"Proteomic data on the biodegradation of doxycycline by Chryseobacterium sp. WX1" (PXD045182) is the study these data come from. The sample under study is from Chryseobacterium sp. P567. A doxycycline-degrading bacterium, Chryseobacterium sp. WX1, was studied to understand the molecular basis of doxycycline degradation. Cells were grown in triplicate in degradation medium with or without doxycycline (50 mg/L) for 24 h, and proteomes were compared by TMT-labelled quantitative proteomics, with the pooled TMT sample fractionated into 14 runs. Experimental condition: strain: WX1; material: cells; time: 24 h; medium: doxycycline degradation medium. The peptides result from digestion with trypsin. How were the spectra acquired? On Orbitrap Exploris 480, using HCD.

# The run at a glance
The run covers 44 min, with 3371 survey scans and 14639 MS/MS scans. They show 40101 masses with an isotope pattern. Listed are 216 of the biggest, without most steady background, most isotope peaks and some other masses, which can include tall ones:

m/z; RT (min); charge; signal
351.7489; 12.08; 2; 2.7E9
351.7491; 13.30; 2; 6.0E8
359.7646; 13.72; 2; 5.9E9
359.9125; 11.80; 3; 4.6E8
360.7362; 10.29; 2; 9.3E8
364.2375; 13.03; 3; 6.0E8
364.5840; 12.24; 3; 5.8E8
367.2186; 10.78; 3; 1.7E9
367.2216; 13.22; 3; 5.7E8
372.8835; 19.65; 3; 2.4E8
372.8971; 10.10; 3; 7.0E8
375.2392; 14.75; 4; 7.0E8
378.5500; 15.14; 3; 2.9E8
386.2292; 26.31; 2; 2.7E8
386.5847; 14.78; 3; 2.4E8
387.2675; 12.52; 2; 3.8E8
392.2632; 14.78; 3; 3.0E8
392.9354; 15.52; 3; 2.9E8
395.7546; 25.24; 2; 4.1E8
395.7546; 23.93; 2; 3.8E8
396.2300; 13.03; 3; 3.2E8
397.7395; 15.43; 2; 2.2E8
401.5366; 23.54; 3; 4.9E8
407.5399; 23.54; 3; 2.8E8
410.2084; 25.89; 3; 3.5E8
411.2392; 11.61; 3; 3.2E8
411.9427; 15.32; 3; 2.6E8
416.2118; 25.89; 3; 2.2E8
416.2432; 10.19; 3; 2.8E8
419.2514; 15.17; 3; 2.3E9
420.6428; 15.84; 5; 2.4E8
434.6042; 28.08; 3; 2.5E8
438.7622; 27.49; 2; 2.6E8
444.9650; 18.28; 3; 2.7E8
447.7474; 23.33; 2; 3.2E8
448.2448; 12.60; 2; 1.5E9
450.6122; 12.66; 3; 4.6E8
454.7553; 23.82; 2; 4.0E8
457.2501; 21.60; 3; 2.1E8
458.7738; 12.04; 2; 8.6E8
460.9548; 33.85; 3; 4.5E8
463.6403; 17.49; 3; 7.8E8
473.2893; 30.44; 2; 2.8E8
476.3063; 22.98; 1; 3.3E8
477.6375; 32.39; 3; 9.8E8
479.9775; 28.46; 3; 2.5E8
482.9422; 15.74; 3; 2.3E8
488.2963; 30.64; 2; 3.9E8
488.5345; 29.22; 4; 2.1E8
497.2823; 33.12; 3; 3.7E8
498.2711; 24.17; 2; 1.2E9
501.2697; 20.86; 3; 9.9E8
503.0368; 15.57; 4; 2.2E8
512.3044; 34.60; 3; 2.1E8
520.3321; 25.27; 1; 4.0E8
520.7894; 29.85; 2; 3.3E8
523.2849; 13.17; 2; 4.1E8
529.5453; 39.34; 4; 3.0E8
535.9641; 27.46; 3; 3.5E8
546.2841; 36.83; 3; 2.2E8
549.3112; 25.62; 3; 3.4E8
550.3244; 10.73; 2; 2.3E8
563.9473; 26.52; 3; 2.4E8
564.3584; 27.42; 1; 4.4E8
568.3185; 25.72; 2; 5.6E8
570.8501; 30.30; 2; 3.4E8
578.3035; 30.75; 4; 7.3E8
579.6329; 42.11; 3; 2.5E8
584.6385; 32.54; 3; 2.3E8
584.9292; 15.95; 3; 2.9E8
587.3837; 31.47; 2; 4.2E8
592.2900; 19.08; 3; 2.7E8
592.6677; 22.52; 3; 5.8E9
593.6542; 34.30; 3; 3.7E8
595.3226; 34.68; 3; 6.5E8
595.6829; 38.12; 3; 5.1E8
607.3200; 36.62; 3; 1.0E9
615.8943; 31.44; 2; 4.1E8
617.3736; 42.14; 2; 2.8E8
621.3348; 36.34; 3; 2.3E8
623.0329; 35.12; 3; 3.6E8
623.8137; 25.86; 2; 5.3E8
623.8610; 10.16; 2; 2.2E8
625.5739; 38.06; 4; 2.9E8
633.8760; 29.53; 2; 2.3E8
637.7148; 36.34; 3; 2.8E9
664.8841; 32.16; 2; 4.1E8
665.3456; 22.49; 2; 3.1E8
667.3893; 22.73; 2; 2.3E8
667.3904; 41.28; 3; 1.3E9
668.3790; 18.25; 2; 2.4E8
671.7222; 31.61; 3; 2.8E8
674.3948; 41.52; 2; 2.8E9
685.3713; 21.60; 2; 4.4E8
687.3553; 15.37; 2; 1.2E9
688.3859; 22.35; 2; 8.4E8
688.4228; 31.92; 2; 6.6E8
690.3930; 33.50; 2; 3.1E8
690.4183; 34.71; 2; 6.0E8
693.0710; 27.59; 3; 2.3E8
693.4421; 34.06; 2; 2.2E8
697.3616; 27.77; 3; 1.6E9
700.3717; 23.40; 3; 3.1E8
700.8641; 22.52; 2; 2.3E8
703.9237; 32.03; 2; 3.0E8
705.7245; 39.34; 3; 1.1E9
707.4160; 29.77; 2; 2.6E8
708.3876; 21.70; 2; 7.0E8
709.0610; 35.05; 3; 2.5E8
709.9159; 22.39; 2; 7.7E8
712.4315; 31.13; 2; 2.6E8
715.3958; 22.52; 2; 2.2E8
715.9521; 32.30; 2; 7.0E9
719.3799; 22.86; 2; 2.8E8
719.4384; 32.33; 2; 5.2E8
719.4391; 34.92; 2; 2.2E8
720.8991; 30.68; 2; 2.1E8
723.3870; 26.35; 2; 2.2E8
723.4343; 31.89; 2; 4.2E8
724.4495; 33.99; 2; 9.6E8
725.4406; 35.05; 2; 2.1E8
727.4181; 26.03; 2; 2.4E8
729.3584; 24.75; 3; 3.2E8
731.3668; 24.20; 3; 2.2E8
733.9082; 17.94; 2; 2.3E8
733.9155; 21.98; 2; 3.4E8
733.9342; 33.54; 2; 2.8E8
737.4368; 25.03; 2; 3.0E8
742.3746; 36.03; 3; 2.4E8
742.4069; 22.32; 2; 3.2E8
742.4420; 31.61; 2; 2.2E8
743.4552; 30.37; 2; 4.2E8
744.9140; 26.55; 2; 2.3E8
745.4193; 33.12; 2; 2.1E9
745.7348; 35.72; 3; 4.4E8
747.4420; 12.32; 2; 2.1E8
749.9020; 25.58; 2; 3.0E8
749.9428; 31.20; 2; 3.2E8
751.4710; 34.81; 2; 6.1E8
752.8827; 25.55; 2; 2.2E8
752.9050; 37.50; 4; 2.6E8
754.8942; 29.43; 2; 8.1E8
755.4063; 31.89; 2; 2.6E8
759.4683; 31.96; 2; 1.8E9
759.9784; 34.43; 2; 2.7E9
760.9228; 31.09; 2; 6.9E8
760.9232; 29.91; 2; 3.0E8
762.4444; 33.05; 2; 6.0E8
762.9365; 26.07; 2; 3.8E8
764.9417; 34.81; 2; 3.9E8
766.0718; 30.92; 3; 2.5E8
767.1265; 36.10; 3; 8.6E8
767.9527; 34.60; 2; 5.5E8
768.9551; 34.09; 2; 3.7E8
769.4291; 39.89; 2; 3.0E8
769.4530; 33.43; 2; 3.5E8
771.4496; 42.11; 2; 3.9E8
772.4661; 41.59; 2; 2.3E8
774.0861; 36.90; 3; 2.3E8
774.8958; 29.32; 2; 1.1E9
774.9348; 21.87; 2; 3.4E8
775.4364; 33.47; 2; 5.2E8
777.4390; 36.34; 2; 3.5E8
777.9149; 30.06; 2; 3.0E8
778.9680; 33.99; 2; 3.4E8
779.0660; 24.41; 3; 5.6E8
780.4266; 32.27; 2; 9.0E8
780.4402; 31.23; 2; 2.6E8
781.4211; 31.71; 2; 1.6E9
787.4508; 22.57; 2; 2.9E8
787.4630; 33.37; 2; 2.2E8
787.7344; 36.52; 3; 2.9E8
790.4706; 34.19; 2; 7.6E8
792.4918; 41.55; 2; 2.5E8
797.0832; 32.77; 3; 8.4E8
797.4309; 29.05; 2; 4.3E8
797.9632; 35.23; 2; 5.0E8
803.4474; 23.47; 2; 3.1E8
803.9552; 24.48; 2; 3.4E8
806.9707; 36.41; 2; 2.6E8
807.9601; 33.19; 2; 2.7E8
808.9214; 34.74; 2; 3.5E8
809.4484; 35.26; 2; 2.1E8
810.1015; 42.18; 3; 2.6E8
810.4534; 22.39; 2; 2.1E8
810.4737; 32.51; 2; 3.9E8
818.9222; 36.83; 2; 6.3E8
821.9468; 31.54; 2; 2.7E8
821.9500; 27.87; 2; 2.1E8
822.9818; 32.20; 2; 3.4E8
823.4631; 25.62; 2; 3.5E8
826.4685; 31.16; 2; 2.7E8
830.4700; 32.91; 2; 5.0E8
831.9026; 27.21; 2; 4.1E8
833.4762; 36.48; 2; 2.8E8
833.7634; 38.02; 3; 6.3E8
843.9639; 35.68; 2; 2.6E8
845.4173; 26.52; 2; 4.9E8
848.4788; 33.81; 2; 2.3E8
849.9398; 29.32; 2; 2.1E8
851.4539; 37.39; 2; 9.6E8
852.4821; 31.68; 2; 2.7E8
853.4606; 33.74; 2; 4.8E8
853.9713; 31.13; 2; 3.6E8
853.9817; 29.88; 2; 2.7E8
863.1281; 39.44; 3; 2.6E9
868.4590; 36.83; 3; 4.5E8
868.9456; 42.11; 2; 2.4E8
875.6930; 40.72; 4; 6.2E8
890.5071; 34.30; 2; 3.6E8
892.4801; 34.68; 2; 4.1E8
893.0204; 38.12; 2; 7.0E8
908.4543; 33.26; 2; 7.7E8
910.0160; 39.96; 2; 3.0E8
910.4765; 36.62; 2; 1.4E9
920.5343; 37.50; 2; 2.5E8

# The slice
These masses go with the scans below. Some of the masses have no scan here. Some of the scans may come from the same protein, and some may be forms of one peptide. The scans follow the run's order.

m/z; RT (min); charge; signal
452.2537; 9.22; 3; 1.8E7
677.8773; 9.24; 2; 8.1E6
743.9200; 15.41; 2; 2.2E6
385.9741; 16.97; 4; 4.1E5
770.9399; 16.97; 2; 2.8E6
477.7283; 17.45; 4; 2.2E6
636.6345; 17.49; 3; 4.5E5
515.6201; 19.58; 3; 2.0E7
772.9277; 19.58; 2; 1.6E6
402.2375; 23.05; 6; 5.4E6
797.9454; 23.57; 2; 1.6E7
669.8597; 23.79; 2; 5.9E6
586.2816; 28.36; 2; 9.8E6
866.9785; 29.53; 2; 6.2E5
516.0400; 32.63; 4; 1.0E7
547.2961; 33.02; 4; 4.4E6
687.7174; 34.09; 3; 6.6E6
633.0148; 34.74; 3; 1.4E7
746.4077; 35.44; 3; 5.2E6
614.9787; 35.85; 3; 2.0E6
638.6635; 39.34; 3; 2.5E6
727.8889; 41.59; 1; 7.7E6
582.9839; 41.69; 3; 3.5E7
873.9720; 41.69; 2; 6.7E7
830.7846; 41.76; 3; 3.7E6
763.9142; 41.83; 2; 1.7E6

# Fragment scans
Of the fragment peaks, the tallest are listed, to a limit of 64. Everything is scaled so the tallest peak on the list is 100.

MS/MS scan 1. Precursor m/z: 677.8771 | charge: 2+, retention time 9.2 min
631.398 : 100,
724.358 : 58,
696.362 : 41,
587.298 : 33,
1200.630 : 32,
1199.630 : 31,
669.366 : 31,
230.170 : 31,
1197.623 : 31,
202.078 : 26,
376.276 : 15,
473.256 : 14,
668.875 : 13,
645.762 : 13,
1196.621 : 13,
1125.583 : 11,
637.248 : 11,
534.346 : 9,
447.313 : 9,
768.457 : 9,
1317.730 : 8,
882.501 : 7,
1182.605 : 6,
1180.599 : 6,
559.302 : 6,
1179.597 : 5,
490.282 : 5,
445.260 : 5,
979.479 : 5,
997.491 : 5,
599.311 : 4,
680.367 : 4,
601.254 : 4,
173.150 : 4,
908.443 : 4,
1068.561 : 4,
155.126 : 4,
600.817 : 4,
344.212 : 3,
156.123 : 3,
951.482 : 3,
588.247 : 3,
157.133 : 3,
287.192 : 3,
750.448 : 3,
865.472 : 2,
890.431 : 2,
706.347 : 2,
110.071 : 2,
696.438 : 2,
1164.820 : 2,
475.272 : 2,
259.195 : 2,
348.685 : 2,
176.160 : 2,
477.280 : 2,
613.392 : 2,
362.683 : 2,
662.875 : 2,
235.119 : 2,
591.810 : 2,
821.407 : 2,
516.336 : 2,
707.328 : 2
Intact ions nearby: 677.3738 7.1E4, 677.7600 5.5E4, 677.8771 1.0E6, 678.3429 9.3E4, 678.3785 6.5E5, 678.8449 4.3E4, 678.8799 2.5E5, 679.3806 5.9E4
Match: [TMT6plex]-GGENHPSAK[TMT6plex]
Probability correct: 0.99
Protein: Gfo/Idh/MocA family oxidoreductase (EU348_10150, A0A411DME3, Chryseobacterium indologenes)
Peak annotations:
* 376.276 = y1 +K[TMT6plex]
* 447.313 = y2 +A
* 534.346 = y3 +S
* 631.398 = y4 +P
* 768.457 = y5 +H
* 882.501 = y6 +N
* 1068.561 = y8 +GE
* 287.192 = b1 +[TMT6plex]-G
* 344.212 = b2 +G
* 473.256 = b3 +E
* 587.298 = b4 +N
* 724.358 = b5 +H
* 362.683 = b5++
* 821.407 = b6 +P
* 908.443 = b7 +S
* 979.479 = b8 +A
* 516.336 = y3-H2O
* 613.392 = y4-H2O
* 750.448 = y5-H2O
* 865.472 = y6-NH3
* 706.347 = b5-H2O
* 707.328 = b5-NH3
* 890.431 = b7-H2O
* 259.195 = a1
* 445.260 = a3
* 559.302 = a4
* 696.362 = a5
* 951.482 = a8
* 668.875 = precursor-H2O++
* 669.366 = precursor-NH3++
* 235.119 = internal HP
* 110.071 = immonium H
* 230.170 = tag ion

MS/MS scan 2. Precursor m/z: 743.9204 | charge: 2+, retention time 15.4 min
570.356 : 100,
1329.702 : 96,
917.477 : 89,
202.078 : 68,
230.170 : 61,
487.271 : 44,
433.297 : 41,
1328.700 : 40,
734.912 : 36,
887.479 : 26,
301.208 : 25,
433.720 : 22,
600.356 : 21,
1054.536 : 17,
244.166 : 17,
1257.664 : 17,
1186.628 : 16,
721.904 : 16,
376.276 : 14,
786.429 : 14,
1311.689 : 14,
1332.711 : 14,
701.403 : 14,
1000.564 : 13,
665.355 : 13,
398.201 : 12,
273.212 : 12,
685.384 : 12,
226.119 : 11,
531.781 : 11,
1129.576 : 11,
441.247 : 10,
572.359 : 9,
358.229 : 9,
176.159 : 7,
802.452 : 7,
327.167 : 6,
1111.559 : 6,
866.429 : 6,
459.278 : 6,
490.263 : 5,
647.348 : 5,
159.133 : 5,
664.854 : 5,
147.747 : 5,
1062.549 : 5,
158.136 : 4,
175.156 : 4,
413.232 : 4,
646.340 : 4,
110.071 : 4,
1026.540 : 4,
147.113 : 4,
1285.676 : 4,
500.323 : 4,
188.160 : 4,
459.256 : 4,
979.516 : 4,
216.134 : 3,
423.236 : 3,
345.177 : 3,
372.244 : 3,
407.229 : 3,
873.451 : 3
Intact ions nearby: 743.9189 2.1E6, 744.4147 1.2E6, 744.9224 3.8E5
Match: [TMT6plex]-AGEITTDHGK[TMT6plex]
Probability correct: 0.90
Lower-ranked matches: [TMT6plex]-AGELTTDHGK[TMT6plex] [0.10]
These differ only by I and L, which have the same mass.
Protein: Queuine tRNA-ribosyltransferase (tgt, A0A1Z3W6U7, Chryseobacterium indologenes)
Peak annotations (top candidate):
* 376.276 = y1 +K[TMT6plex]
* 433.297 = y2 +G
* 570.356 = y3 +H
* 685.384 = y4 +D
* 786.429 = y5 +T
* 887.479 = y6 +T
* 1000.564 = y7 +I
* 1186.628 = y9 +GE
* 301.208 = b1 +[TMT6plex]-A
* 358.229 = b2 +G
* 487.271 = b3 +E
* 600.356 = b4 +I
* 701.403 = b5 +T
* 802.452 = b6 +T
* 917.477 = b7 +D
* 1054.536 = b8 +H
* 1111.559 = b9 +G
* 273.212 = a1
* 459.278 = a3
* 572.359 = a4
* 1026.540 = a8
* 734.912 = precursor-H2O++
* 110.071 = immonium H
* 230.170 = tag ion

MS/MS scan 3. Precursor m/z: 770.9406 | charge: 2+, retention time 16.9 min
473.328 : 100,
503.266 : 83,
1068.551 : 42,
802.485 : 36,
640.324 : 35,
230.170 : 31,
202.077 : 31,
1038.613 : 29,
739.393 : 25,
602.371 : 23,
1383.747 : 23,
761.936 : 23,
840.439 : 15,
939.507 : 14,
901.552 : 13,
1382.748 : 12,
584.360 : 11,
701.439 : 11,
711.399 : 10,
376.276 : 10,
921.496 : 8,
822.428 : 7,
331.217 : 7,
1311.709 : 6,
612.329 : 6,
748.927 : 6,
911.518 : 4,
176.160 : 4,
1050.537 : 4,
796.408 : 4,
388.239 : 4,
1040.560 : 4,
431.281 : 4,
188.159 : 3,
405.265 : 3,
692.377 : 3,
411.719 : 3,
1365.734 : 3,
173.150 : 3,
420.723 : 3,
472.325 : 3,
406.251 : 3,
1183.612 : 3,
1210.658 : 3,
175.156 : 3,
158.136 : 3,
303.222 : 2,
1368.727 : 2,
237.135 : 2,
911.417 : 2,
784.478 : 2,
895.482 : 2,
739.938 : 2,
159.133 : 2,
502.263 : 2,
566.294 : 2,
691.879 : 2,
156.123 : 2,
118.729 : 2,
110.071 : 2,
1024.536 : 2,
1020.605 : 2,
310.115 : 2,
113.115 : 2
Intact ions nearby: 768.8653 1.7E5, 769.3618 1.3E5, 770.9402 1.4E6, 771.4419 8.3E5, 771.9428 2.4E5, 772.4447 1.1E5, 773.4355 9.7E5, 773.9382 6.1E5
Match: [TMT6plex]-TGDHVTVEPK[TMT6plex]
Probability correct: 0.99
Protein: Uridine kinase (EG352_04290, A0A1Z3W123, Chryseobacterium indologenes)
Peak annotations:
* 376.276 = y1 +K[TMT6plex]
* 473.328 = y2 +P
* 602.371 = y3 +E
* 701.439 = y4 +V
* 802.485 = y5 +T
* 901.552 = y6 +V
* 1038.613 = y7 +H
* 1210.658 = y9 +GD
* 331.217 = b1 +[TMT6plex]-T
* 388.239 = b2 +G
* 503.266 = b3 +D
* 640.324 = b4 +H
* 739.393 = b5 +V
* 840.439 = b6 +T
* 420.723 = b6++
* 939.507 = b7 +V
* 1068.551 = b8 +E
* 584.360 = y3-H2O
* 784.478 = y5-H2O
* 1020.605 = y7-H2O
* 822.428 = b6-H2O
* 411.719 = b6-H2O++
* 921.496 = b7-H2O
* 1050.537 = b8-H2O
* 303.222 = a1
* 612.329 = a4
* 711.399 = a5
* 911.518 = a7
* 1040.560 = a8
* 761.936 = precursor-H2O++
* 237.135 = internal HV
* 310.115 = internal GDH
* 110.071 = immonium H
* 230.170 = tag ion

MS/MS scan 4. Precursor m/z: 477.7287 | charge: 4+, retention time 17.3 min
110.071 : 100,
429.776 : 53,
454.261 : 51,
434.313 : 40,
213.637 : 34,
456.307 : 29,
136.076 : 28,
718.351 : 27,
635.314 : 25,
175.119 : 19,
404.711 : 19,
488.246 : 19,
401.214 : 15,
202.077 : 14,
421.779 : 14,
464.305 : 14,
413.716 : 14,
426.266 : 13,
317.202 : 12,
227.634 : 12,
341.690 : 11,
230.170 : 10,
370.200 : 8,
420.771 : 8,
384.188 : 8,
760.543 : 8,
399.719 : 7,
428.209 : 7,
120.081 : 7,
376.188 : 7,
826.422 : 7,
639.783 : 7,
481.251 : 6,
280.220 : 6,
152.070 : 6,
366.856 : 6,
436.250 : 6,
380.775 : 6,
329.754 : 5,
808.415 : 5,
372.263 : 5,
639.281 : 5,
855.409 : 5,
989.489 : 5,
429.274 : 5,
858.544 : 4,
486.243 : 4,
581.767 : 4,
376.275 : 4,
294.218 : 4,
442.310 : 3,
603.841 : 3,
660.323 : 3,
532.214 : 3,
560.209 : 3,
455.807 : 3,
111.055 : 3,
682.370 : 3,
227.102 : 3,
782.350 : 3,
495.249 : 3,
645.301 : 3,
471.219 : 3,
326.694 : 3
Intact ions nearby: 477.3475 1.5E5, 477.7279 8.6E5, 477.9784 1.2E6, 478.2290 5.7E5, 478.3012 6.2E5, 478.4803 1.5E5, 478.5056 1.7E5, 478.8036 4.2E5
Match: [TMT6plex]-SHIDGSYHM[Oxidation]FSPER
Probability correct: 0.99
Protein: Queuine tRNA-ribosyltransferase (tgt, A0A1Z3W6U7, Chryseobacterium indologenes)
Peak annotations:
* 175.119 = y1 +R
* 401.214 = y3 +PE
* 488.246 = y4 +S
* 635.314 = y5 +F
* 782.350 = y6 +M[Oxidation]
* 317.202 = b1 +[TMT6plex]-S
* 454.261 = b2 +H
* 227.634 = b2++
* 682.370 = b4 +ID
* 341.690 = b4++
* 370.200 = b5++ +G
* 826.422 = b6 +S
* 413.716 = b6++
* 989.489 = b7 +Y
* 495.249 = b7++
* 376.188 = b8+++ +H
* 384.188 = y3-NH3
* 471.219 = y4-NH3
* 718.351 = y6-CH4SO
* 855.409 = y7-CH4SO
* 436.250 = b2-H2O
* 808.415 = b6-H2O
* 404.711 = b6-H2O++
* 486.243 = b7-H2O++
* 426.266 = a2
* 227.102 = internal PE
* 110.071 = immonium H
* 120.081 = immonium F
* 136.076 = immonium Y
* 230.170 = tag ion

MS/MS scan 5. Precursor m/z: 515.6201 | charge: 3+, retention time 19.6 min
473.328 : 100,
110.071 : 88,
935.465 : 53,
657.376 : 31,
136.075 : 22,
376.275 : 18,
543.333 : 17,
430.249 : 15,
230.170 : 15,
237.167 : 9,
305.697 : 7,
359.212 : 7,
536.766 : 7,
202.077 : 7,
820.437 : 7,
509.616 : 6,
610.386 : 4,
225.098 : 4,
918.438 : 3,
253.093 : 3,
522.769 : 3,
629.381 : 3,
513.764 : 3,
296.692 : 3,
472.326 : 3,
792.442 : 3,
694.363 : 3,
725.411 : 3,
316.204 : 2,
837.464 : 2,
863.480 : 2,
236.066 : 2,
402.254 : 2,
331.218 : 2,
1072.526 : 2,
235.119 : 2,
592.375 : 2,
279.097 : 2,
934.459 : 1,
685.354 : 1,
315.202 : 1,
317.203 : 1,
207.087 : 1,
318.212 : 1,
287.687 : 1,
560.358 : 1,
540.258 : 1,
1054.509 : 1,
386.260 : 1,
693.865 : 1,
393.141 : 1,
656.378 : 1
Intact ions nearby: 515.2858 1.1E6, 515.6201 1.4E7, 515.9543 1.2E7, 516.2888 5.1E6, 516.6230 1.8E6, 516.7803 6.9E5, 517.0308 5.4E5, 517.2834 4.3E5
Match: [TMT6plex]-EALNYDHPK[TMT6plex]
Probability correct: 0.99
Protein: Uridine kinase (EG352_04290, A0A1Z3W123, Chryseobacterium indologenes)
Peak annotations:
* 376.275 = y1 +K[TMT6plex]
* 473.328 = y2 +P
* 237.167 = y2++
* 610.386 = y3 +H
* 305.697 = y3++
* 725.411 = y4 +D
* 359.212 = b1 +[TMT6plex]-E
* 430.249 = b2 +A
* 543.333 = b3 +L
* 657.376 = b4 +N
* 820.437 = b5 +Y
* 935.465 = b6 +D
* 1072.526 = b7 +H
* 536.766 = b7++
* 592.375 = y3-H2O
* 918.438 = b6-NH3
* 1054.509 = b7-H2O
* 331.218 = a1
* 402.254 = a2
* 629.381 = a4
* 792.442 = a5
* 509.616 = precursor-H2O+++
* 225.098 = internal DH-CO
* 235.119 = internal HP
* 253.093 = internal DH
* 279.097 = internal YD
* 393.141 = internal NYD
* 110.071 = immonium H
* 136.075 = immonium Y
* 230.170 = tag ion

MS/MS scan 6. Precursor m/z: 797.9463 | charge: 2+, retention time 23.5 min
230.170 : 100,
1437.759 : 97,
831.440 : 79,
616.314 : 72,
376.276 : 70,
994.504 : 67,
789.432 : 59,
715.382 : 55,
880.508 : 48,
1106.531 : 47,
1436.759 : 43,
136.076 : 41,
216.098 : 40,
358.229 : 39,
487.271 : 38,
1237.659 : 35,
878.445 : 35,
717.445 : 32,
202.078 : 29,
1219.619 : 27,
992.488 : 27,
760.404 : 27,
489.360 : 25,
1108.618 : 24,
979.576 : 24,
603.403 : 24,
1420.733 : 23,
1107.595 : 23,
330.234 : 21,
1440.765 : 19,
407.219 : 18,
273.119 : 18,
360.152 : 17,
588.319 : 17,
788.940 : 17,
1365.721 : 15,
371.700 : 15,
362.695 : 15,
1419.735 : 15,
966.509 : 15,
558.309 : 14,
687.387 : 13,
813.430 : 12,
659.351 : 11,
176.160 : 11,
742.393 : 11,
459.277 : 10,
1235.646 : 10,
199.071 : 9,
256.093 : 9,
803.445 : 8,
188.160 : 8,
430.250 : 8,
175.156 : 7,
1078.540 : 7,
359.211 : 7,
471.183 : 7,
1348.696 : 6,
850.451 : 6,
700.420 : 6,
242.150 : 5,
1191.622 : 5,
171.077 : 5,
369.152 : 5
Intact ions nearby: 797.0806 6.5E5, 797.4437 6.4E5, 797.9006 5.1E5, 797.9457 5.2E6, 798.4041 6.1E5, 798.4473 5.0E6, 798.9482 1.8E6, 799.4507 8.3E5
Match: [TMT6plex]-QEEVYNNIK[TMT6plex]
Probability correct: 0.99
Protein: 23S rRNA (Uracil(1939)-C(5))-methyltransferase RlmD (rlmD, A0A411DI34, Chryseobacterium indologenes)
Peak annotations:
* 376.276 = y1 +K[TMT6plex]
* 489.360 = y2 +I
* 603.403 = y3 +N
* 717.445 = y4 +N
* 880.508 = y5 +Y
* 979.576 = y6 +V
* 1108.618 = y7 +E
* 1237.659 = y8 +E
* 358.229 = b1 +[TMT6plex]-Q
* 487.271 = b2 +E
* 616.314 = b3 +E
* 715.382 = b4 +V
* 878.445 = b5 +Y
* 992.488 = b6 +N
* 1106.531 = b7 +N
* 1219.619 = b8 +I
* 700.420 = y4-NH3
* 330.234 = a1
* 459.277 = a2
* 588.319 = a3
* 687.387 = a4
* 850.451 = a5
* 1078.540 = a7
* 1191.622 = a8
* 788.940 = precursor-H2O++
* 789.432 = precursor-NH3++
* 136.076 = immonium Y
* 230.170 = tag ion

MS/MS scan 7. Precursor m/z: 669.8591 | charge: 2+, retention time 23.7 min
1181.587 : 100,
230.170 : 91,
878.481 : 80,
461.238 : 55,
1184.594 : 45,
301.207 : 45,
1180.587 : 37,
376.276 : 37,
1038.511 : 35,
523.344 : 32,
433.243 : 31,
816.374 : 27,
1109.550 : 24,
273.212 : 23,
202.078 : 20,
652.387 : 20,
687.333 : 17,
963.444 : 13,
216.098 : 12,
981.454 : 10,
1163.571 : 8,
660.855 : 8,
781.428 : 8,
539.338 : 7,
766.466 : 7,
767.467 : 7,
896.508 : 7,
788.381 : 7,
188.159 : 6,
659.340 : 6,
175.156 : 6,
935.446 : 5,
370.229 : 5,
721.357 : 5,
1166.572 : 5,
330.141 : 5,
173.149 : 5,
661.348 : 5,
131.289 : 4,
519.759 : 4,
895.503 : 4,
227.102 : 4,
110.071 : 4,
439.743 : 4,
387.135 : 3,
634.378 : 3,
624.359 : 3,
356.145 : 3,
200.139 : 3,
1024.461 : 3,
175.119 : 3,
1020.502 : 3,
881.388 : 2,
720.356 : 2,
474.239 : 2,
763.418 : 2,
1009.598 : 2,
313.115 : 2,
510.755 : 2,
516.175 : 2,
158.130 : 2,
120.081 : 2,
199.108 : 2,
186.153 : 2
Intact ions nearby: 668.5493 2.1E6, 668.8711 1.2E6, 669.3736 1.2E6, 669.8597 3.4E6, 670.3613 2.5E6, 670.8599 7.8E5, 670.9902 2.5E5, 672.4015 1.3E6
Match: [TMT6plex]-AC[Carbamidomethyl]PEEFK[TMT6plex]
Probability correct: 0.99
Protein: Uncharacterized protein (EU348_05185, A0A411DJS2, Chryseobacterium indologenes)
Peak annotations:
* 376.276 = y1 +K[TMT6plex]
* 523.344 = y2 +F
* 652.387 = y3 +E
* 781.428 = y4 +E
* 878.481 = y5 +P
* 439.743 = y5++
* 1038.511 = y6 +C[Carbamidomethyl]
* 519.759 = y6++
* 301.207 = b1 +[TMT6plex]-A
* 461.238 = b2 +C[Carbamidomethyl]
* 687.333 = b4 +PE
* 816.374 = b5 +E
* 963.444 = b6 +F
* 634.378 = y3-H2O
* 763.418 = y4-H2O
* 1020.502 = y6-H2O
* 510.755 = y6-H2O++
* 273.212 = a1
* 433.243 = a2
* 659.340 = a4
* 788.381 = a5
* 935.446 = a6
* 660.855 = precursor-H2O++
* 661.348 = precursor-NH3++
* 199.108 = internal PE-CO
* 227.102 = internal PE
* 356.145 = internal PEE
* 387.135 = internal C[Carbamidomethyl]PE
* 516.175 = internal C[Carbamidomethyl]PEE
* 120.081 = immonium F
* 230.170 = tag ion

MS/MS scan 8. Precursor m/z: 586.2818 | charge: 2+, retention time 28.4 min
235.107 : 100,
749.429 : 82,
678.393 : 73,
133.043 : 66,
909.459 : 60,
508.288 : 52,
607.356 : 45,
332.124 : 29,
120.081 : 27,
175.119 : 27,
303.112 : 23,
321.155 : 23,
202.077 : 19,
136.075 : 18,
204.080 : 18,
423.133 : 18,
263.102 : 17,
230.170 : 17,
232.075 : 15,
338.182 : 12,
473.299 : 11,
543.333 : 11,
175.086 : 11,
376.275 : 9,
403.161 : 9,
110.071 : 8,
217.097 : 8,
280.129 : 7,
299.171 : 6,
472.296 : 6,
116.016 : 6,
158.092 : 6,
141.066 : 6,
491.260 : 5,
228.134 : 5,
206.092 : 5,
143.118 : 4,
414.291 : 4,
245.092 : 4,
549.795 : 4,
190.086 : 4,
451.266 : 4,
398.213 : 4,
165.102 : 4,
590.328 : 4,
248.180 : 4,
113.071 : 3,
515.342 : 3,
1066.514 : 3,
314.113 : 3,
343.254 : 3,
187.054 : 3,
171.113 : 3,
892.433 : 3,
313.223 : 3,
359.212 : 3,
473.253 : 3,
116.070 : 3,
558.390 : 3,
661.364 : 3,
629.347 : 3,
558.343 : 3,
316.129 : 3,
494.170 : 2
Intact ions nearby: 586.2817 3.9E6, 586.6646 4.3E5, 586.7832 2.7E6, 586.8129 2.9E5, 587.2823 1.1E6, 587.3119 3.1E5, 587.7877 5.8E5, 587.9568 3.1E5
Match: DFC[Carbamidomethyl]AAVGIYR
Probability correct: 0.99
Protein: Uncharacterized protein (EU348_05625, A0A411DK28, Chryseobacterium indologenes)
Peak annotations:
* 175.119 = y1 +R
* 338.182 = y2 +Y
* 451.266 = y3 +I
* 508.288 = y4 +G
* 607.356 = y5 +V
* 678.393 = y6 +A
* 749.429 = y7 +A
* 909.459 = y8 +C[Carbamidomethyl]
* 263.102 = b2 +DF
* 423.133 = b3 +C[Carbamidomethyl]
* 494.170 = b4 +A
* 158.092 = y1-NH3
* 321.155 = y2-NH3
* 491.260 = y4-NH3
* 590.328 = y5-NH3
* 661.364 = y6-NH3
* 892.433 = y8-NH3
* 245.092 = b2-H2O
* 235.107 = a2
* 143.118 = internal AV-CO
* 171.113 = internal AV
* 204.080 = internal C[Carbamidomethyl]A-CO
* 228.134 = internal AVG
* 232.075 = internal C[Carbamidomethyl]A
* 299.171 = internal AAVG
* 303.112 = internal C[Carbamidomethyl]AA
* 120.081 = immonium F
* 133.043 = immonium C(cam)
* 136.075 = immonium Y

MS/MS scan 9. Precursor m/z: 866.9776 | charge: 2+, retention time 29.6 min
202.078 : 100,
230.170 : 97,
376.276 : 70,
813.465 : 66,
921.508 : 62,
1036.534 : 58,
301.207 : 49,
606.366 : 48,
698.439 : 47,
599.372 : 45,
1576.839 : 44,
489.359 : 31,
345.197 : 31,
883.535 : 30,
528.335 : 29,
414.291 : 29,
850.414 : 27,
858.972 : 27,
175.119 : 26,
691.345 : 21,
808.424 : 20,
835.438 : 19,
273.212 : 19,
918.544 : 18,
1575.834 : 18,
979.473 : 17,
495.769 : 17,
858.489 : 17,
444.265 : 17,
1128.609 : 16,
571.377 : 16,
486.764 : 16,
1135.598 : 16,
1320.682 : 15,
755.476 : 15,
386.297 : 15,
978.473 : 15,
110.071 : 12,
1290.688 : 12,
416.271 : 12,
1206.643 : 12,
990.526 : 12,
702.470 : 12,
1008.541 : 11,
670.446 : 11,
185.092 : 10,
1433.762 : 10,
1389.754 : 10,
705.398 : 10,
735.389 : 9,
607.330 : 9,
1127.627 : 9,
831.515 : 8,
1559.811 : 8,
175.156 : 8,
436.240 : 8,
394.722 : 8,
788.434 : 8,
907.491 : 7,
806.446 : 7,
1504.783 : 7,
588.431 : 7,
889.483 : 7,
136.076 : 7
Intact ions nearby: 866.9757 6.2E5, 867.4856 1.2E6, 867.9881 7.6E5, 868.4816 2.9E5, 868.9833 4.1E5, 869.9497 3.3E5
Match: [TMT6plex]-DVYQDQPTVAVLR
Probability correct: 0.90
Protein: Protein BatD (EU348_03840, A0A411DIY3, Chryseobacterium indologenes)
Peak annotations:
* 175.119 = y1 +R
* 755.476 = y7
* 883.535 = y8 +Q
* 345.197 = b1 +[TMT6plex]-D
* 444.265 = b2 +V
* 607.330 = b3 +Y
* 735.389 = b4 +Q
* 850.414 = b5 +D
* 978.473 = b6 +Q
* 416.271 = a2
* 136.076 = immonium Y
* 230.170 = tag ion
* 979.473 = b6 13C

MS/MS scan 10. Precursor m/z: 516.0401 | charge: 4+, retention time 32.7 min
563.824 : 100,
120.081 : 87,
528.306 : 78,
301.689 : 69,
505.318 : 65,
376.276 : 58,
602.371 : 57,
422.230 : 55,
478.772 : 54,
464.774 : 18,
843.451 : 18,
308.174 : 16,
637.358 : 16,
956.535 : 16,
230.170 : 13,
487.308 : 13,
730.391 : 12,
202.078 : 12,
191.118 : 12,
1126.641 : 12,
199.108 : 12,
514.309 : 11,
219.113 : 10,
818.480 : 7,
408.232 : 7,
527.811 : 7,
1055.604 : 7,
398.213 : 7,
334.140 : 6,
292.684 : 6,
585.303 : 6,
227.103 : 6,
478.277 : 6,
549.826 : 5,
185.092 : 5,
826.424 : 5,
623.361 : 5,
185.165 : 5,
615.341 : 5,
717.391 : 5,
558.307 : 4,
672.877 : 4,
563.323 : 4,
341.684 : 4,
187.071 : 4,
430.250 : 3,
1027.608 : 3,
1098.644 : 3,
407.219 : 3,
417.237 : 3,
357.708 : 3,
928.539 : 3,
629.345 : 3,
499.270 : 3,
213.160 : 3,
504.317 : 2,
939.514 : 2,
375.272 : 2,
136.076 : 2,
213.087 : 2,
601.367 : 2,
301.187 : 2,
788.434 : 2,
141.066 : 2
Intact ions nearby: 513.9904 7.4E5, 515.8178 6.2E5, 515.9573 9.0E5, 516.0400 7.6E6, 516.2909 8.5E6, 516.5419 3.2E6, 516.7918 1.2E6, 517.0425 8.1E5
Match: [TMT6plex]-RNDVEIVAFADPEK[TMT6plex]
Probability correct: 0.99
Protein: Gfo/Idh/MocA family oxidoreductase (EU348_10150, A0A411DME3, Chryseobacterium indologenes)
Peak annotations:
* 376.276 = y1 +K[TMT6plex]
* 505.318 = y2 +E
* 602.371 = y3 +P
* 301.689 = y3++
* 717.391 = y4 +D
* 788.434 = y5 +A
* 615.341 = b3 +[TMT6plex]-RND
* 308.174 = b3++
* 357.708 = b4++ +V
* 843.451 = b5 +E
* 422.230 = b5++
* 956.535 = b6 +I
* 478.772 = b6++
* 1055.604 = b7 +V
* 528.306 = b7++
* 1126.641 = b8 +A
* 563.824 = b8++
* 637.358 = b9++ +F
* 672.877 = b10++ +A
* 730.391 = b11++ +D
* 487.308 = y2-H2O
* 292.684 = y3-H2O++
* 826.424 = b5-NH3
* 939.514 = b6-NH3
* 928.539 = a6
* 1027.608 = a7
* 1098.644 = a8
* 185.092 = internal DP-CO
* 185.165 = internal IV-CO
* 187.071 = internal AD
* 191.118 = internal AF-CO
* 199.108 = internal PE-CO
* 213.087 = internal DP
* 213.160 = internal IV
* 219.113 = internal AF
* 227.103 = internal PE
* 334.140 = internal FAD
* 120.081 = immonium F
* 230.170 = tag ion

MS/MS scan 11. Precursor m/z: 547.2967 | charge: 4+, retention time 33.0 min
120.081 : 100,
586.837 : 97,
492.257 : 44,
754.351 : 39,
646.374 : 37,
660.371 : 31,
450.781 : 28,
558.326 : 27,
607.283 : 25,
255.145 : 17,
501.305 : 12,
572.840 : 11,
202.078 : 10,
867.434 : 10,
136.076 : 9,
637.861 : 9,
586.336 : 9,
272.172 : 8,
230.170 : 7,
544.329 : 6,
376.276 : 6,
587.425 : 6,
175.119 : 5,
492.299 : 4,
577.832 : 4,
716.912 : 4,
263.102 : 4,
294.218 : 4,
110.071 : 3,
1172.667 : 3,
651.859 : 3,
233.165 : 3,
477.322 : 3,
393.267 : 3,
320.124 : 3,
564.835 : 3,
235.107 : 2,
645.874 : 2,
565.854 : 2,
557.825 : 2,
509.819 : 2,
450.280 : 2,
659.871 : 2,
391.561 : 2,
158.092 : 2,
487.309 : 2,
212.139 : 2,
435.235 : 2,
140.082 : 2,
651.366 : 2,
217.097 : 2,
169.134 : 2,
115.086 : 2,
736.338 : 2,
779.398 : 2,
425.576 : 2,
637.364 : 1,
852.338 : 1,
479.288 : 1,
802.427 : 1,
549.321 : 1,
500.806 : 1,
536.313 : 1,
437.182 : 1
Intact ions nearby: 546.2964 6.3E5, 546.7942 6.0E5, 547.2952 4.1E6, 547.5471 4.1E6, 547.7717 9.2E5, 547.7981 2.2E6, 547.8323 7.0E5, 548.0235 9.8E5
Match: [TMT6plex]-K[TMT6plex]PTDTNGFIFDGYPR
Probability correct: 0.99
Protein: Adenylate kinase (adk, A0A411DQV6, Chryseobacterium indologenes) (or a close relative)
Peak annotations:
* 175.119 = y1 +R
* 272.172 = y2 +P
* 435.235 = y3 +Y
* 492.257 = y4 +G
* 607.283 = y5 +D
* 754.351 = y6 +F
* 867.434 = y7 +I
* 587.425 = b1 +[TMT6plex]-K[TMT6plex]
* 294.218 = b1++
* 393.267 = b3++ +PT
* 450.781 = b4++ +D
* 501.305 = b5++ +T
* 558.326 = b6++ +N
* 1172.667 = b7 +G
* 586.837 = b7++
* 660.371 = b8++ +F
* 716.912 = b9++ +I
* 158.092 = y1-NH3
* 255.145 = y2-NH3
* 736.338 = y6-H2O
* 492.299 = b5-H2O++
* 549.321 = b6-H2O++
* 577.832 = b7-H2O++
* 651.366 = b8-H2O++
* 651.859 = b8-NH3++
* 235.107 = internal FD-CO
* 263.102 = internal FD
* 320.124 = internal FDG
* 120.081 = immonium F
* 136.076 = immonium Y
* 230.170 = tag ion

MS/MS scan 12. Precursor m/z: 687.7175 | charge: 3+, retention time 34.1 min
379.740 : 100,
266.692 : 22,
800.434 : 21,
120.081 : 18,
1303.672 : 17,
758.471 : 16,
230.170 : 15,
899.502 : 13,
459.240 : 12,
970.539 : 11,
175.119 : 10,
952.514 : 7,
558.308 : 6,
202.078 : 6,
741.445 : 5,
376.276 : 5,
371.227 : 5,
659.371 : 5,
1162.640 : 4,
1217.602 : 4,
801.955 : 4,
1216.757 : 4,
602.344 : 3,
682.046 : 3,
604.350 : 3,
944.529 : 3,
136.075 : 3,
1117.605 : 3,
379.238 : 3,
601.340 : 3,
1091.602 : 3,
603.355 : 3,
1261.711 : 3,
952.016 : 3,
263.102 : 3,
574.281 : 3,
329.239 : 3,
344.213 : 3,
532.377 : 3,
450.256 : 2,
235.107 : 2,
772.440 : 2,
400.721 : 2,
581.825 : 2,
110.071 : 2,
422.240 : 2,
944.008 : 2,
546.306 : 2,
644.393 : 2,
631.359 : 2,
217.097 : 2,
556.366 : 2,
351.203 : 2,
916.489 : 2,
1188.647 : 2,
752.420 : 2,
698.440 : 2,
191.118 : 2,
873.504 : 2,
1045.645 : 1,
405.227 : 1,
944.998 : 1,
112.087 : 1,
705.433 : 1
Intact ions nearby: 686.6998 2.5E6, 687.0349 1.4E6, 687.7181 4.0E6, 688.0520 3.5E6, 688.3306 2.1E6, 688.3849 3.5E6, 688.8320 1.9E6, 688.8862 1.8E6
Match: [TMT6plex]-NDVEIVAFADPEK[TMT6plex]R
Probability correct: 0.99
Protein: Gfo/Idh/MocA family oxidoreductase (EU348_10150, A0A411DME3, Chryseobacterium indologenes)
Peak annotations:
* 175.119 = y1 +R
* 532.377 = y2 +K[TMT6plex]
* 266.692 = y2++
* 758.471 = y4 +PE
* 379.740 = y4++
* 873.504 = y5 +D
* 944.529 = y6 +A
* 1091.602 = y7 +F
* 546.306 = y7++
* 1162.640 = y8 +A
* 581.825 = y8++
* 1261.711 = y9 +V
* 631.359 = y9++
* 752.420 = y11++ +EI
* 801.955 = y12++ +V
* 344.213 = b1 +[TMT6plex]-N
* 459.240 = b2 +D
* 558.308 = b3 +V
* 800.434 = b5 +EI
* 899.502 = b6 +V
* 970.539 = b7 +A
* 1117.605 = b8 +F
* 1188.647 = b9 +A
* 1303.672 = b10 +D
* 944.008 = b13++ +PEK[TMT6plex]
* 644.393 = y3-NH3
* 741.445 = y4-NH3
* 371.227 = y4-NH3++
* 772.440 = a5
* 682.046 = precursor-NH3+++
* 112.087 = immonium R-NH3
* 120.081 = immonium F
* 230.170 = tag ion

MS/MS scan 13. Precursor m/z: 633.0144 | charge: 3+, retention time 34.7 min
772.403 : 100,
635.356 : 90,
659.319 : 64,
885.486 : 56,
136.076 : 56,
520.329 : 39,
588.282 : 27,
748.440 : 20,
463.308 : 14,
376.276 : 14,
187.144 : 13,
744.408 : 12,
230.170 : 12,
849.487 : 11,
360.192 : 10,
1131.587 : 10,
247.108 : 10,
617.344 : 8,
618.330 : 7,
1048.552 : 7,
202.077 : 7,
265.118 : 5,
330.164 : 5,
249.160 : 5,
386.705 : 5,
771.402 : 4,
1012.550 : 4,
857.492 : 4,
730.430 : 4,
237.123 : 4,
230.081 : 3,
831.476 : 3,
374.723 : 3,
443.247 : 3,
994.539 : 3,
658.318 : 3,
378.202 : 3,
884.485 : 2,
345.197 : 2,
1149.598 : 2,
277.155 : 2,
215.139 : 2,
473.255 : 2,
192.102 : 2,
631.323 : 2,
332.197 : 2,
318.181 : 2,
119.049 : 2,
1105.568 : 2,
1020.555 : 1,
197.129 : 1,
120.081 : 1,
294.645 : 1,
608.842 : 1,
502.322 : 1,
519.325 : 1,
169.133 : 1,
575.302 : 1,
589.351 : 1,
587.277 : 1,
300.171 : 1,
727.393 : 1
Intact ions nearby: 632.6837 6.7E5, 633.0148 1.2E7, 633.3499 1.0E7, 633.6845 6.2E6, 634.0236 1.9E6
Match: [TMT6plex]-DQDAILYTLN[Deamidated]GSK[TMT6plex]
Probability correct: 0.99
Protein: TlpA family protein disulfide reductase (EU348_20220, A0A411DSN1, Chryseobacterium indologenes)
Peak annotations:
* 376.276 = y1 +K[TMT6plex]
* 463.308 = y2 +S
* 520.329 = y3 +G
* 635.356 = y4 +N[Deamidated]
* 318.181 = y4++
* 748.440 = y5 +L
* 374.723 = y5++
* 849.487 = y6 +T
* 1012.550 = y7 +Y
* 345.197 = b1 +[TMT6plex]-D
* 473.255 = b2 +Q
* 588.282 = b3 +D
* 659.319 = b4 +A
* 772.403 = b5 +I
* 885.486 = b6 +L
* 1048.552 = b7 +Y
* 1149.598 = b8 +T
* 502.322 = y3-H2O
* 617.344 = y4-H2O
* 618.330 = y4-NH3
* 730.430 = y5-H2O
* 831.476 = y6-H2O
* 994.539 = y7-H2O
* 1131.587 = b8-H2O
* 631.323 = a4
* 744.408 = a5
* 857.492 = a6
* 1020.555 = a7
* 187.144 = internal TL-CO
* 197.129 = internal TL-H2O
* 215.139 = internal TL
* 237.123 = internal YT-CO
* 247.108 = internal YT-H2O
* 249.160 = internal LY-CO
* 265.118 = internal YT
* 277.155 = internal LY
* 330.164 = internal TLN[Deamidated]
* 360.192 = internal LYT-H2O
* 378.202 = internal LYT
* 136.076 = immonium Y
* 230.170 = tag ion

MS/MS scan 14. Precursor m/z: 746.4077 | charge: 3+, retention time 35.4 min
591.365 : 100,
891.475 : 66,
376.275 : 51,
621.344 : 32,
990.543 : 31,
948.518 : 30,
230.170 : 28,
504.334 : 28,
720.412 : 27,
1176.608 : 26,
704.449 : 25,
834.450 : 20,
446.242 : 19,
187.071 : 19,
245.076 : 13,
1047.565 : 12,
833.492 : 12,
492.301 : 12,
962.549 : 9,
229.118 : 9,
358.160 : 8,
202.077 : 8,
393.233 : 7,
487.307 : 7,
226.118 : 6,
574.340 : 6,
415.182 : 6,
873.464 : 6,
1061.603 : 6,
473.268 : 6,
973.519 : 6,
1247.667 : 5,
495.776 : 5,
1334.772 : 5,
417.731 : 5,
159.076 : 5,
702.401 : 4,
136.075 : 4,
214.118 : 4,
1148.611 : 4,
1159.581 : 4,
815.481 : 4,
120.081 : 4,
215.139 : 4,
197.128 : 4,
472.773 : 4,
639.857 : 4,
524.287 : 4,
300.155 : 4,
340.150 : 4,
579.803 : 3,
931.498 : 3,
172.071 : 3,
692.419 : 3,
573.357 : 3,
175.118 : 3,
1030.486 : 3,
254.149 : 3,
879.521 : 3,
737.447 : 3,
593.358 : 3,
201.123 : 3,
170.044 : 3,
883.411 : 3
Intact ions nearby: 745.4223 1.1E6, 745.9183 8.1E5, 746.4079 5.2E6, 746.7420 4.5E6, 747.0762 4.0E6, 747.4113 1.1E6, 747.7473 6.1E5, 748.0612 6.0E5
Match: [TMT6plex]-YVEVNGVGEIDEISQK[TMT6plex]
Probability correct: 0.99
Protein: Adenylate kinase (adk, A0A411DQV6, Chryseobacterium indologenes)
Peak annotations:
* 376.275 = y1 +K[TMT6plex]
* 504.334 = y2 +Q
* 591.365 = y3 +S
* 704.449 = y4 +I
* 833.492 = y5 +E
* 948.518 = y6 +D
* 1061.603 = y7 +I
* 1247.667 = y9 +GE
* 873.464 = y14++
* 393.233 = b1 +[TMT6plex]-Y
* 492.301 = b2 +V
* 621.344 = b3 +E
* 720.412 = b4 +V
* 834.450 = b5 +N
* 891.475 = b6 +G
* 990.543 = b7 +V
* 1047.565 = b8 +G
* 1176.608 = b9 +E
* 487.307 = y2-NH3
* 573.357 = y3-H2O
* 574.340 = y3-NH3
* 815.481 = y5-H2O
* 931.498 = y6-NH3
* 702.401 = b4-H2O
* 973.519 = b7-NH3
* 1159.581 = b9-NH3
* 692.419 = a4
* 962.549 = a7
* 1148.611 = a9
* 159.076 = internal GE-CO
* 172.071 = internal NG
* 187.071 = internal GE
* 201.123 = internal IS
* 214.118 = internal VN
* 229.118 = internal VE
* 245.076 = internal DE
* 300.155 = internal GEI
* 340.150 = internal EID-H2O
* 358.160 = internal EID
* 415.182 = internal GEID
* 136.075 = immonium Y
* 230.170 = tag ion

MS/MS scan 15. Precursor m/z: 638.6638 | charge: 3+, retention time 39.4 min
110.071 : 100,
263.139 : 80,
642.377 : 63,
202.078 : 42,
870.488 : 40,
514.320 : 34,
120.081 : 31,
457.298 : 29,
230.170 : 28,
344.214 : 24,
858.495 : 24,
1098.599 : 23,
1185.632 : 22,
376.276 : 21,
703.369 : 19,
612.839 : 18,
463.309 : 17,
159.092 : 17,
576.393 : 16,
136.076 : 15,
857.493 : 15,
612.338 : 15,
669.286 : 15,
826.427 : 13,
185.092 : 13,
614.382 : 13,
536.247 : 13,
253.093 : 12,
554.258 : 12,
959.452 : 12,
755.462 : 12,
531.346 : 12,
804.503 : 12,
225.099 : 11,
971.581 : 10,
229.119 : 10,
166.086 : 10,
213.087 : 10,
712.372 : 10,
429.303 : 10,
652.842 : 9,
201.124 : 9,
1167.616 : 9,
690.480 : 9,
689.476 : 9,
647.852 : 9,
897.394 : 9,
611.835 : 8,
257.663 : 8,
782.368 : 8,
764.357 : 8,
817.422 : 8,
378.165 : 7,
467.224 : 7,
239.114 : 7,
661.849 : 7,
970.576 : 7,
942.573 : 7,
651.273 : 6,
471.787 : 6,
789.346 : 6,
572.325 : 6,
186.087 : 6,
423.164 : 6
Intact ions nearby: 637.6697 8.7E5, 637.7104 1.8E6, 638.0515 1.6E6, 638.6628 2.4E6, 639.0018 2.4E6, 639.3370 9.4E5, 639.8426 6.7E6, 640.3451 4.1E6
Match: [TMT6plex]-NIGQIDIDSHTIDPF
Probability correct: 0.99
Protein: GAF domain-containing protein (EG352_21415, A0A1Z3VXK0, Chryseobacterium indologenes)
Peak annotations:
* 166.086 = y1 +F
* 263.139 = y2 +P
* 378.165 = y3 +D
* 344.214 = b1 +[TMT6plex]-N
* 457.298 = b2 +I
* 514.320 = b3 +G
* 642.377 = b4 +Q
* 755.462 = b5 +I
* 870.488 = b6 +D
* 1098.599 = b8 +ID
* 1185.632 = b9 +S
* 661.849 = b10++ +H
* 712.372 = b11++ +T
* 826.427 = b13++ +ID
* 1167.616 = b9-H2O
* 652.842 = b10-H2O++
* 703.369 = b11-H2O++
* 817.422 = b13-H2O++
* 429.303 = a2
* 614.382 = a4
* 185.092 = internal DP-CO
* 186.087 = internal GQ
* 201.124 = internal ID-CO
* 213.087 = internal DP
* 225.099 = internal SH
* 229.119 = internal ID
* 239.114 = internal HT
* 467.224 = internal HTID
* 110.071 = immonium H
* 120.081 = immonium F
* 230.170 = tag ion

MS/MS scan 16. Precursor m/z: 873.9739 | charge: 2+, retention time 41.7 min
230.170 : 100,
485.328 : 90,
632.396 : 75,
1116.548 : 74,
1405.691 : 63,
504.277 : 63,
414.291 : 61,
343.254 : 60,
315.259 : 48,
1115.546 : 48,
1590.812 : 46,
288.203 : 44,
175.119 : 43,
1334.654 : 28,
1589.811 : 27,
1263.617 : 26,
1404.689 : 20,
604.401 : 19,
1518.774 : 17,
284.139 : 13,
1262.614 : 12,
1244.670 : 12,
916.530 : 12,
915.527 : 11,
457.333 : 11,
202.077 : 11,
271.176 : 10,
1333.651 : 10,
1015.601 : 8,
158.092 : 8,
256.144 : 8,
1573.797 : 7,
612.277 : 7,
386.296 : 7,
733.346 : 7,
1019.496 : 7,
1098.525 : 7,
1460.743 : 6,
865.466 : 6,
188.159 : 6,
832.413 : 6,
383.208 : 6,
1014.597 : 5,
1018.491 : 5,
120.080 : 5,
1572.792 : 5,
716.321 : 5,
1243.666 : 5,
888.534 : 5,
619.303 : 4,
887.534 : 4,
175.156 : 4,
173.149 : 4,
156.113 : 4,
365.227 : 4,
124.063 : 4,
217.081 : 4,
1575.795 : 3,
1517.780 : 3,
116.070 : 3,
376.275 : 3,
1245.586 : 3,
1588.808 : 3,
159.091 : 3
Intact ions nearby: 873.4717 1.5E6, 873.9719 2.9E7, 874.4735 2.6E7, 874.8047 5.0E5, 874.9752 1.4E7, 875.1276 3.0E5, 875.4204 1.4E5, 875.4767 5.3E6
Match: [TMT6plex]-IAAFPWVNDSELR
Probability correct: 0.99
Protein: TlpA family protein disulfide reductase (EU348_20220, A0A411DSN1, Chryseobacterium indologenes)
Peak annotations:
* 175.119 = y1 +R
* 288.203 = y2 +L
* 504.277 = y4 +SE
* 619.303 = y5 +D
* 733.346 = y6 +N
* 832.413 = y7 +V
* 1018.491 = y8 +W
* 1115.546 = y9 +P
* 1262.614 = y10 +F
* 1333.651 = y11 +A
* 1404.689 = y12 +A
* 343.254 = b1 +[TMT6plex]-I
* 414.291 = b2 +A
* 485.328 = b3 +A
* 632.396 = b4 +F
* 915.527 = b6 +PW
* 1014.597 = b7 +V
* 1243.666 = b9 +ND
* 158.092 = y1-NH3
* 271.176 = y2-NH3
* 716.321 = y6-NH3
* 1098.525 = y9-NH3
* 1245.586 = y10-NH3
* 315.259 = a1
* 386.296 = a2
* 457.333 = a3
* 604.401 = a4
* 887.534 = a6
* 865.466 = precursor-NH3++
* 217.081 = internal SE
* 256.144 = internal PW-CO
* 284.139 = internal PW
* 383.208 = internal PWV
* 612.277 = internal PWVND
* 120.080 = immonium F
* 159.091 = immonium W
* 230.170 = tag ion
* 888.534 = a6 13C
* 916.530 = b6 13C
* 1019.496 = y8 13C

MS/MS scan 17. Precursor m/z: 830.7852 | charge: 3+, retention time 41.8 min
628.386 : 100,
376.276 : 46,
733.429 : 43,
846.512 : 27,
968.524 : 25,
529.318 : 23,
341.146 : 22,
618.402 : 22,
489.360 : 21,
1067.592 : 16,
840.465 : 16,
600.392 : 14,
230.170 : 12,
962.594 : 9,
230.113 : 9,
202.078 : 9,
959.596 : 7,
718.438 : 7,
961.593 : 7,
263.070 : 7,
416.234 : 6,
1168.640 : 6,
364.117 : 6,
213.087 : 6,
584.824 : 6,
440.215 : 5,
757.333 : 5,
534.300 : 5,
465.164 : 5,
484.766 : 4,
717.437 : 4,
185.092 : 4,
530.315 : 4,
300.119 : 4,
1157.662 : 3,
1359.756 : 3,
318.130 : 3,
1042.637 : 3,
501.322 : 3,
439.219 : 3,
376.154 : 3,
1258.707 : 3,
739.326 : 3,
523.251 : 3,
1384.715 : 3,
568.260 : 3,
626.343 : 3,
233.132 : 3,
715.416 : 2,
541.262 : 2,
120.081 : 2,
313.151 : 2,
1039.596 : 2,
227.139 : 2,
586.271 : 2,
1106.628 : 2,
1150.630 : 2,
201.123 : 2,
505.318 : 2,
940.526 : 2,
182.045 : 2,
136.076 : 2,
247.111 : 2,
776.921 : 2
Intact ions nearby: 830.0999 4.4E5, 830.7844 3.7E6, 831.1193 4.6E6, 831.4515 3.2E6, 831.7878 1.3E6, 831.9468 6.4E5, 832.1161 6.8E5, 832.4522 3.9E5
Match: [TMT6plex]-GELVPDQVTTDM[Oxidation]LIDEIK[TMT6plex]
Probability correct: 0.99
Protein: Adenylate kinase (adk, A0A411DQV6, Chryseobacterium indologenes)
Peak annotations:
* 376.276 = y1 +K[TMT6plex]
* 489.360 = y2 +I
* 618.402 = y3 +E
* 733.429 = y4 +D
* 846.512 = y5 +I
* 959.596 = y6 +L
* 1106.628 = y7 +M[Oxidation]
* 416.234 = b2 +[TMT6plex]-GE
* 529.318 = b3 +L
* 628.386 = b4 +V
* 840.465 = b6 +PD
* 968.524 = b7 +Q
* 1067.592 = b8 +V
* 1168.640 = b9 +T
* 1384.715 = b11 +TD
* 600.392 = y3-H2O
* 715.416 = y4-H2O
* 1042.637 = y7-CH4SO
* 1157.662 = y8-CH4SO
* 1258.707 = y9-CH4SO
* 1359.756 = y10-CH4SO
* 1150.630 = b9-H2O
* 501.322 = a3
* 940.526 = a7
* 1039.596 = a8
* 185.092 = internal PD-CO
* 201.123 = internal VT
* 213.087 = internal PD
* 263.070 = internal DM[Oxidation]
* 300.119 = internal TTD-H2O
* 318.130 = internal TTD
* 341.146 = internal PDQ
* 364.117 = internal TDM[Oxidation]
* 376.154 = internal DM[Oxidation]L
* 440.215 = internal VPDQ
* 465.164 = internal TTDM[Oxidation]
* 541.262 = internal PDQVT
* 230.170 = tag ion

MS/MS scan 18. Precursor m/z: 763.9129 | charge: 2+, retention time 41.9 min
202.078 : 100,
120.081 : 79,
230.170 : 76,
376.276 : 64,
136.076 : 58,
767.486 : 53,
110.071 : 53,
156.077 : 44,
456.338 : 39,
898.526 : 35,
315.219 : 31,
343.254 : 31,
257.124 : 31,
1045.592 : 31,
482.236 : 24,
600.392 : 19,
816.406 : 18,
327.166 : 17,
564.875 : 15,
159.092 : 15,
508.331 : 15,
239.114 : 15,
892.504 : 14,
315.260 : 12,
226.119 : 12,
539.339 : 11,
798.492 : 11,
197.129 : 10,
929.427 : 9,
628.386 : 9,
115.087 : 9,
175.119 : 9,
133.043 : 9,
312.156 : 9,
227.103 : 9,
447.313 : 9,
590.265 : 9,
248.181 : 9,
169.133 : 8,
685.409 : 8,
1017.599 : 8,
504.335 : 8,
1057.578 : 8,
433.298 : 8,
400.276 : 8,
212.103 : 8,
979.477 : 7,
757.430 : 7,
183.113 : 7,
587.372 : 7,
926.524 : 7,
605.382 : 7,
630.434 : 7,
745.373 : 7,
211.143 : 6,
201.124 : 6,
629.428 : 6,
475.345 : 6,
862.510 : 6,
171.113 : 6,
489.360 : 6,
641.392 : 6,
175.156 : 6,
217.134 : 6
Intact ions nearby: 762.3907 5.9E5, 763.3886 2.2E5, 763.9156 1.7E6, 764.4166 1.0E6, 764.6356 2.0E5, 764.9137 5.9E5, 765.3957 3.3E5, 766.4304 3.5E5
Match: [TMT6plex]-ILPVDMFPQTH
Probability correct: 0.99
Protein: 23S rRNA (Uracil(1939)-C(5))-methyltransferase RlmD (rlmD, A0A411DI34, Chryseobacterium indologenes)
Peak annotations:
* 156.077 = y1 +H
* 257.124 = y2 +T
* 482.236 = y4 +PQ
* 343.254 = b1 +[TMT6plex]-I
* 456.338 = b2 +L
* 767.486 = b5 +PVD
* 898.526 = b6 +M
* 1045.592 = b7 +F
* 239.114 = y2-H2O
* 315.260 = a1
* 1017.599 = a7
* 312.156 = internal PVD
* 327.166 = internal PQT
* 590.265 = internal PVDMF
* 110.071 = immonium H
* 120.081 = immonium F
* 230.170 = tag ion

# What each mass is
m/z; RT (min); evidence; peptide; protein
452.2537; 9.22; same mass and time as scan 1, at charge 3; [TMT6plex]-GGENHPSAK[TMT6plex]; Gfo/Idh/MocA family oxidoreductase (A0A411DME3)
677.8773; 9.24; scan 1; [TMT6plex]-GGENHPSAK[TMT6plex]; Gfo/Idh/MocA family oxidoreductase (A0A411DME3)
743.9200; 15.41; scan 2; [TMT6plex]-AGEITTDHGK[TMT6plex]; tgt
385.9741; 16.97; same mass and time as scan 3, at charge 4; [TMT6plex]-TGDHVTVEPK[TMT6plex]; Uridine kinase (A0A1Z3W123)
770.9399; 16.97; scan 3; [TMT6plex]-TGDHVTVEPK[TMT6plex]; Uridine kinase (A0A1Z3W123)
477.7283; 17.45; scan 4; [TMT6plex]-SHIDGSYHM[Oxidation]FSPER; tgt
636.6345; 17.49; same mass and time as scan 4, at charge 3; [TMT6plex]-SHIDGSYHM[Oxidation]FSPER; tgt
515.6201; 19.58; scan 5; [TMT6plex]-EALNYDHPK[TMT6plex]; Uridine kinase (A0A1Z3W123)
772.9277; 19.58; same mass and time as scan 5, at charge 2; [TMT6plex]-EALNYDHPK[TMT6plex]; Uridine kinase (A0A1Z3W123)
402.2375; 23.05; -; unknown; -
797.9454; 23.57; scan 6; [TMT6plex]-QEEVYNNIK[TMT6plex]; rlmD
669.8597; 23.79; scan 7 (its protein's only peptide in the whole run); [TMT6plex]-AC[Carbamidomethyl]PEEFK[TMT6plex]; Uncharacterized protein (A0A411DJS2) (rests on one peptide)
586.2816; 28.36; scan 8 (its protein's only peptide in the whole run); DFC[Carbamidomethyl]AAVGIYR; Uncharacterized protein (A0A411DK28) (rests on one peptide)
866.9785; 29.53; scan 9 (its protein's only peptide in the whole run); [TMT6plex]-DVYQDQPTVAVLR; Protein BatD (A0A411DIY3) (rests on one peptide)
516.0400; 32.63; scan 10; [TMT6plex]-RNDVEIVAFADPEK[TMT6plex]; Gfo/Idh/MocA family oxidoreductase (A0A411DME3)
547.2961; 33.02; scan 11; [TMT6plex]-K[TMT6plex]PTDTNGFIFDGYPR; adk (or a close relative)
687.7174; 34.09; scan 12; [TMT6plex]-NDVEIVAFADPEK[TMT6plex]R; Gfo/Idh/MocA family oxidoreductase (A0A411DME3)
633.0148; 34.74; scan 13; [TMT6plex]-DQDAILYTLN[Deamidated]GSK[TMT6plex]; TlpA family protein disulfide reductase (A0A411DSN1)
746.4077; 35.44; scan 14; [TMT6plex]-YVEVNGVGEIDEISQK[TMT6plex]; adk
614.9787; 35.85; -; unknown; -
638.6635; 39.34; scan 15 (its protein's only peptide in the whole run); [TMT6plex]-NIGQIDIDSHTIDPF; GAF domain-containing protein (A0A1Z3VXK0) (rests on one peptide)
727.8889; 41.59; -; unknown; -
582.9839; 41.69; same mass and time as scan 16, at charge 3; [TMT6plex]-IAAFPWVNDSELR; TlpA family protein disulfide reductase (A0A411DSN1)
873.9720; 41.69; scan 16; [TMT6plex]-IAAFPWVNDSELR; TlpA family protein disulfide reductase (A0A411DSN1)
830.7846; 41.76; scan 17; [TMT6plex]-GELVPDQVTTDM[Oxidation]LIDEIK[TMT6plex]; adk
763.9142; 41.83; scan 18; [TMT6plex]-ILPVDMFPQTH; rlmD

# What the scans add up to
- Scans 1, 10 and 12: 3 peptides of Gfo/Idh/MocA family oxidoreductase (EU348_10150, A0A411DME3, Chryseobacterium indologenes). These scans cover residues 62-76 and 287-295 of its 465 residues.
- Scans 2 and 4: 2 peptides of Queuine tRNA-ribosyltransferase (tgt, A0A1Z3W6U7, Chryseobacterium indologenes). These scans cover residues 16-25 and 116-129 of its 376 residues.
- Scans 3 and 5: 2 peptides of Uridine kinase (EG352_04290, A0A1Z3W123, Chryseobacterium indologenes). These scans cover residues 51-59 and 92-101 of its 204 residues.
- Scans 6 and 18: 2 peptides of 23S rRNA (Uracil(1939)-C(5))-methyltransferase RlmD (rlmD, A0A411DI34, Chryseobacterium indologenes). These scans cover residues 101-109 and 449-459 of its 470 residues.
- Scans 11, 14 and 17: 3 peptides of Adenylate kinase (adk, A0A411DQV6, Chryseobacterium indologenes). These scans cover residues 57-89 and 168-183 of its 192 residues. 1 of the peptides could also come from a close relative.
- Scans 13 and 16: 2 peptides of TlpA family protein disulfide reductase (EU348_20220, A0A411DSN1, Chryseobacterium indologenes). These scans cover residues 32-44 and 374-386 of its 430 residues.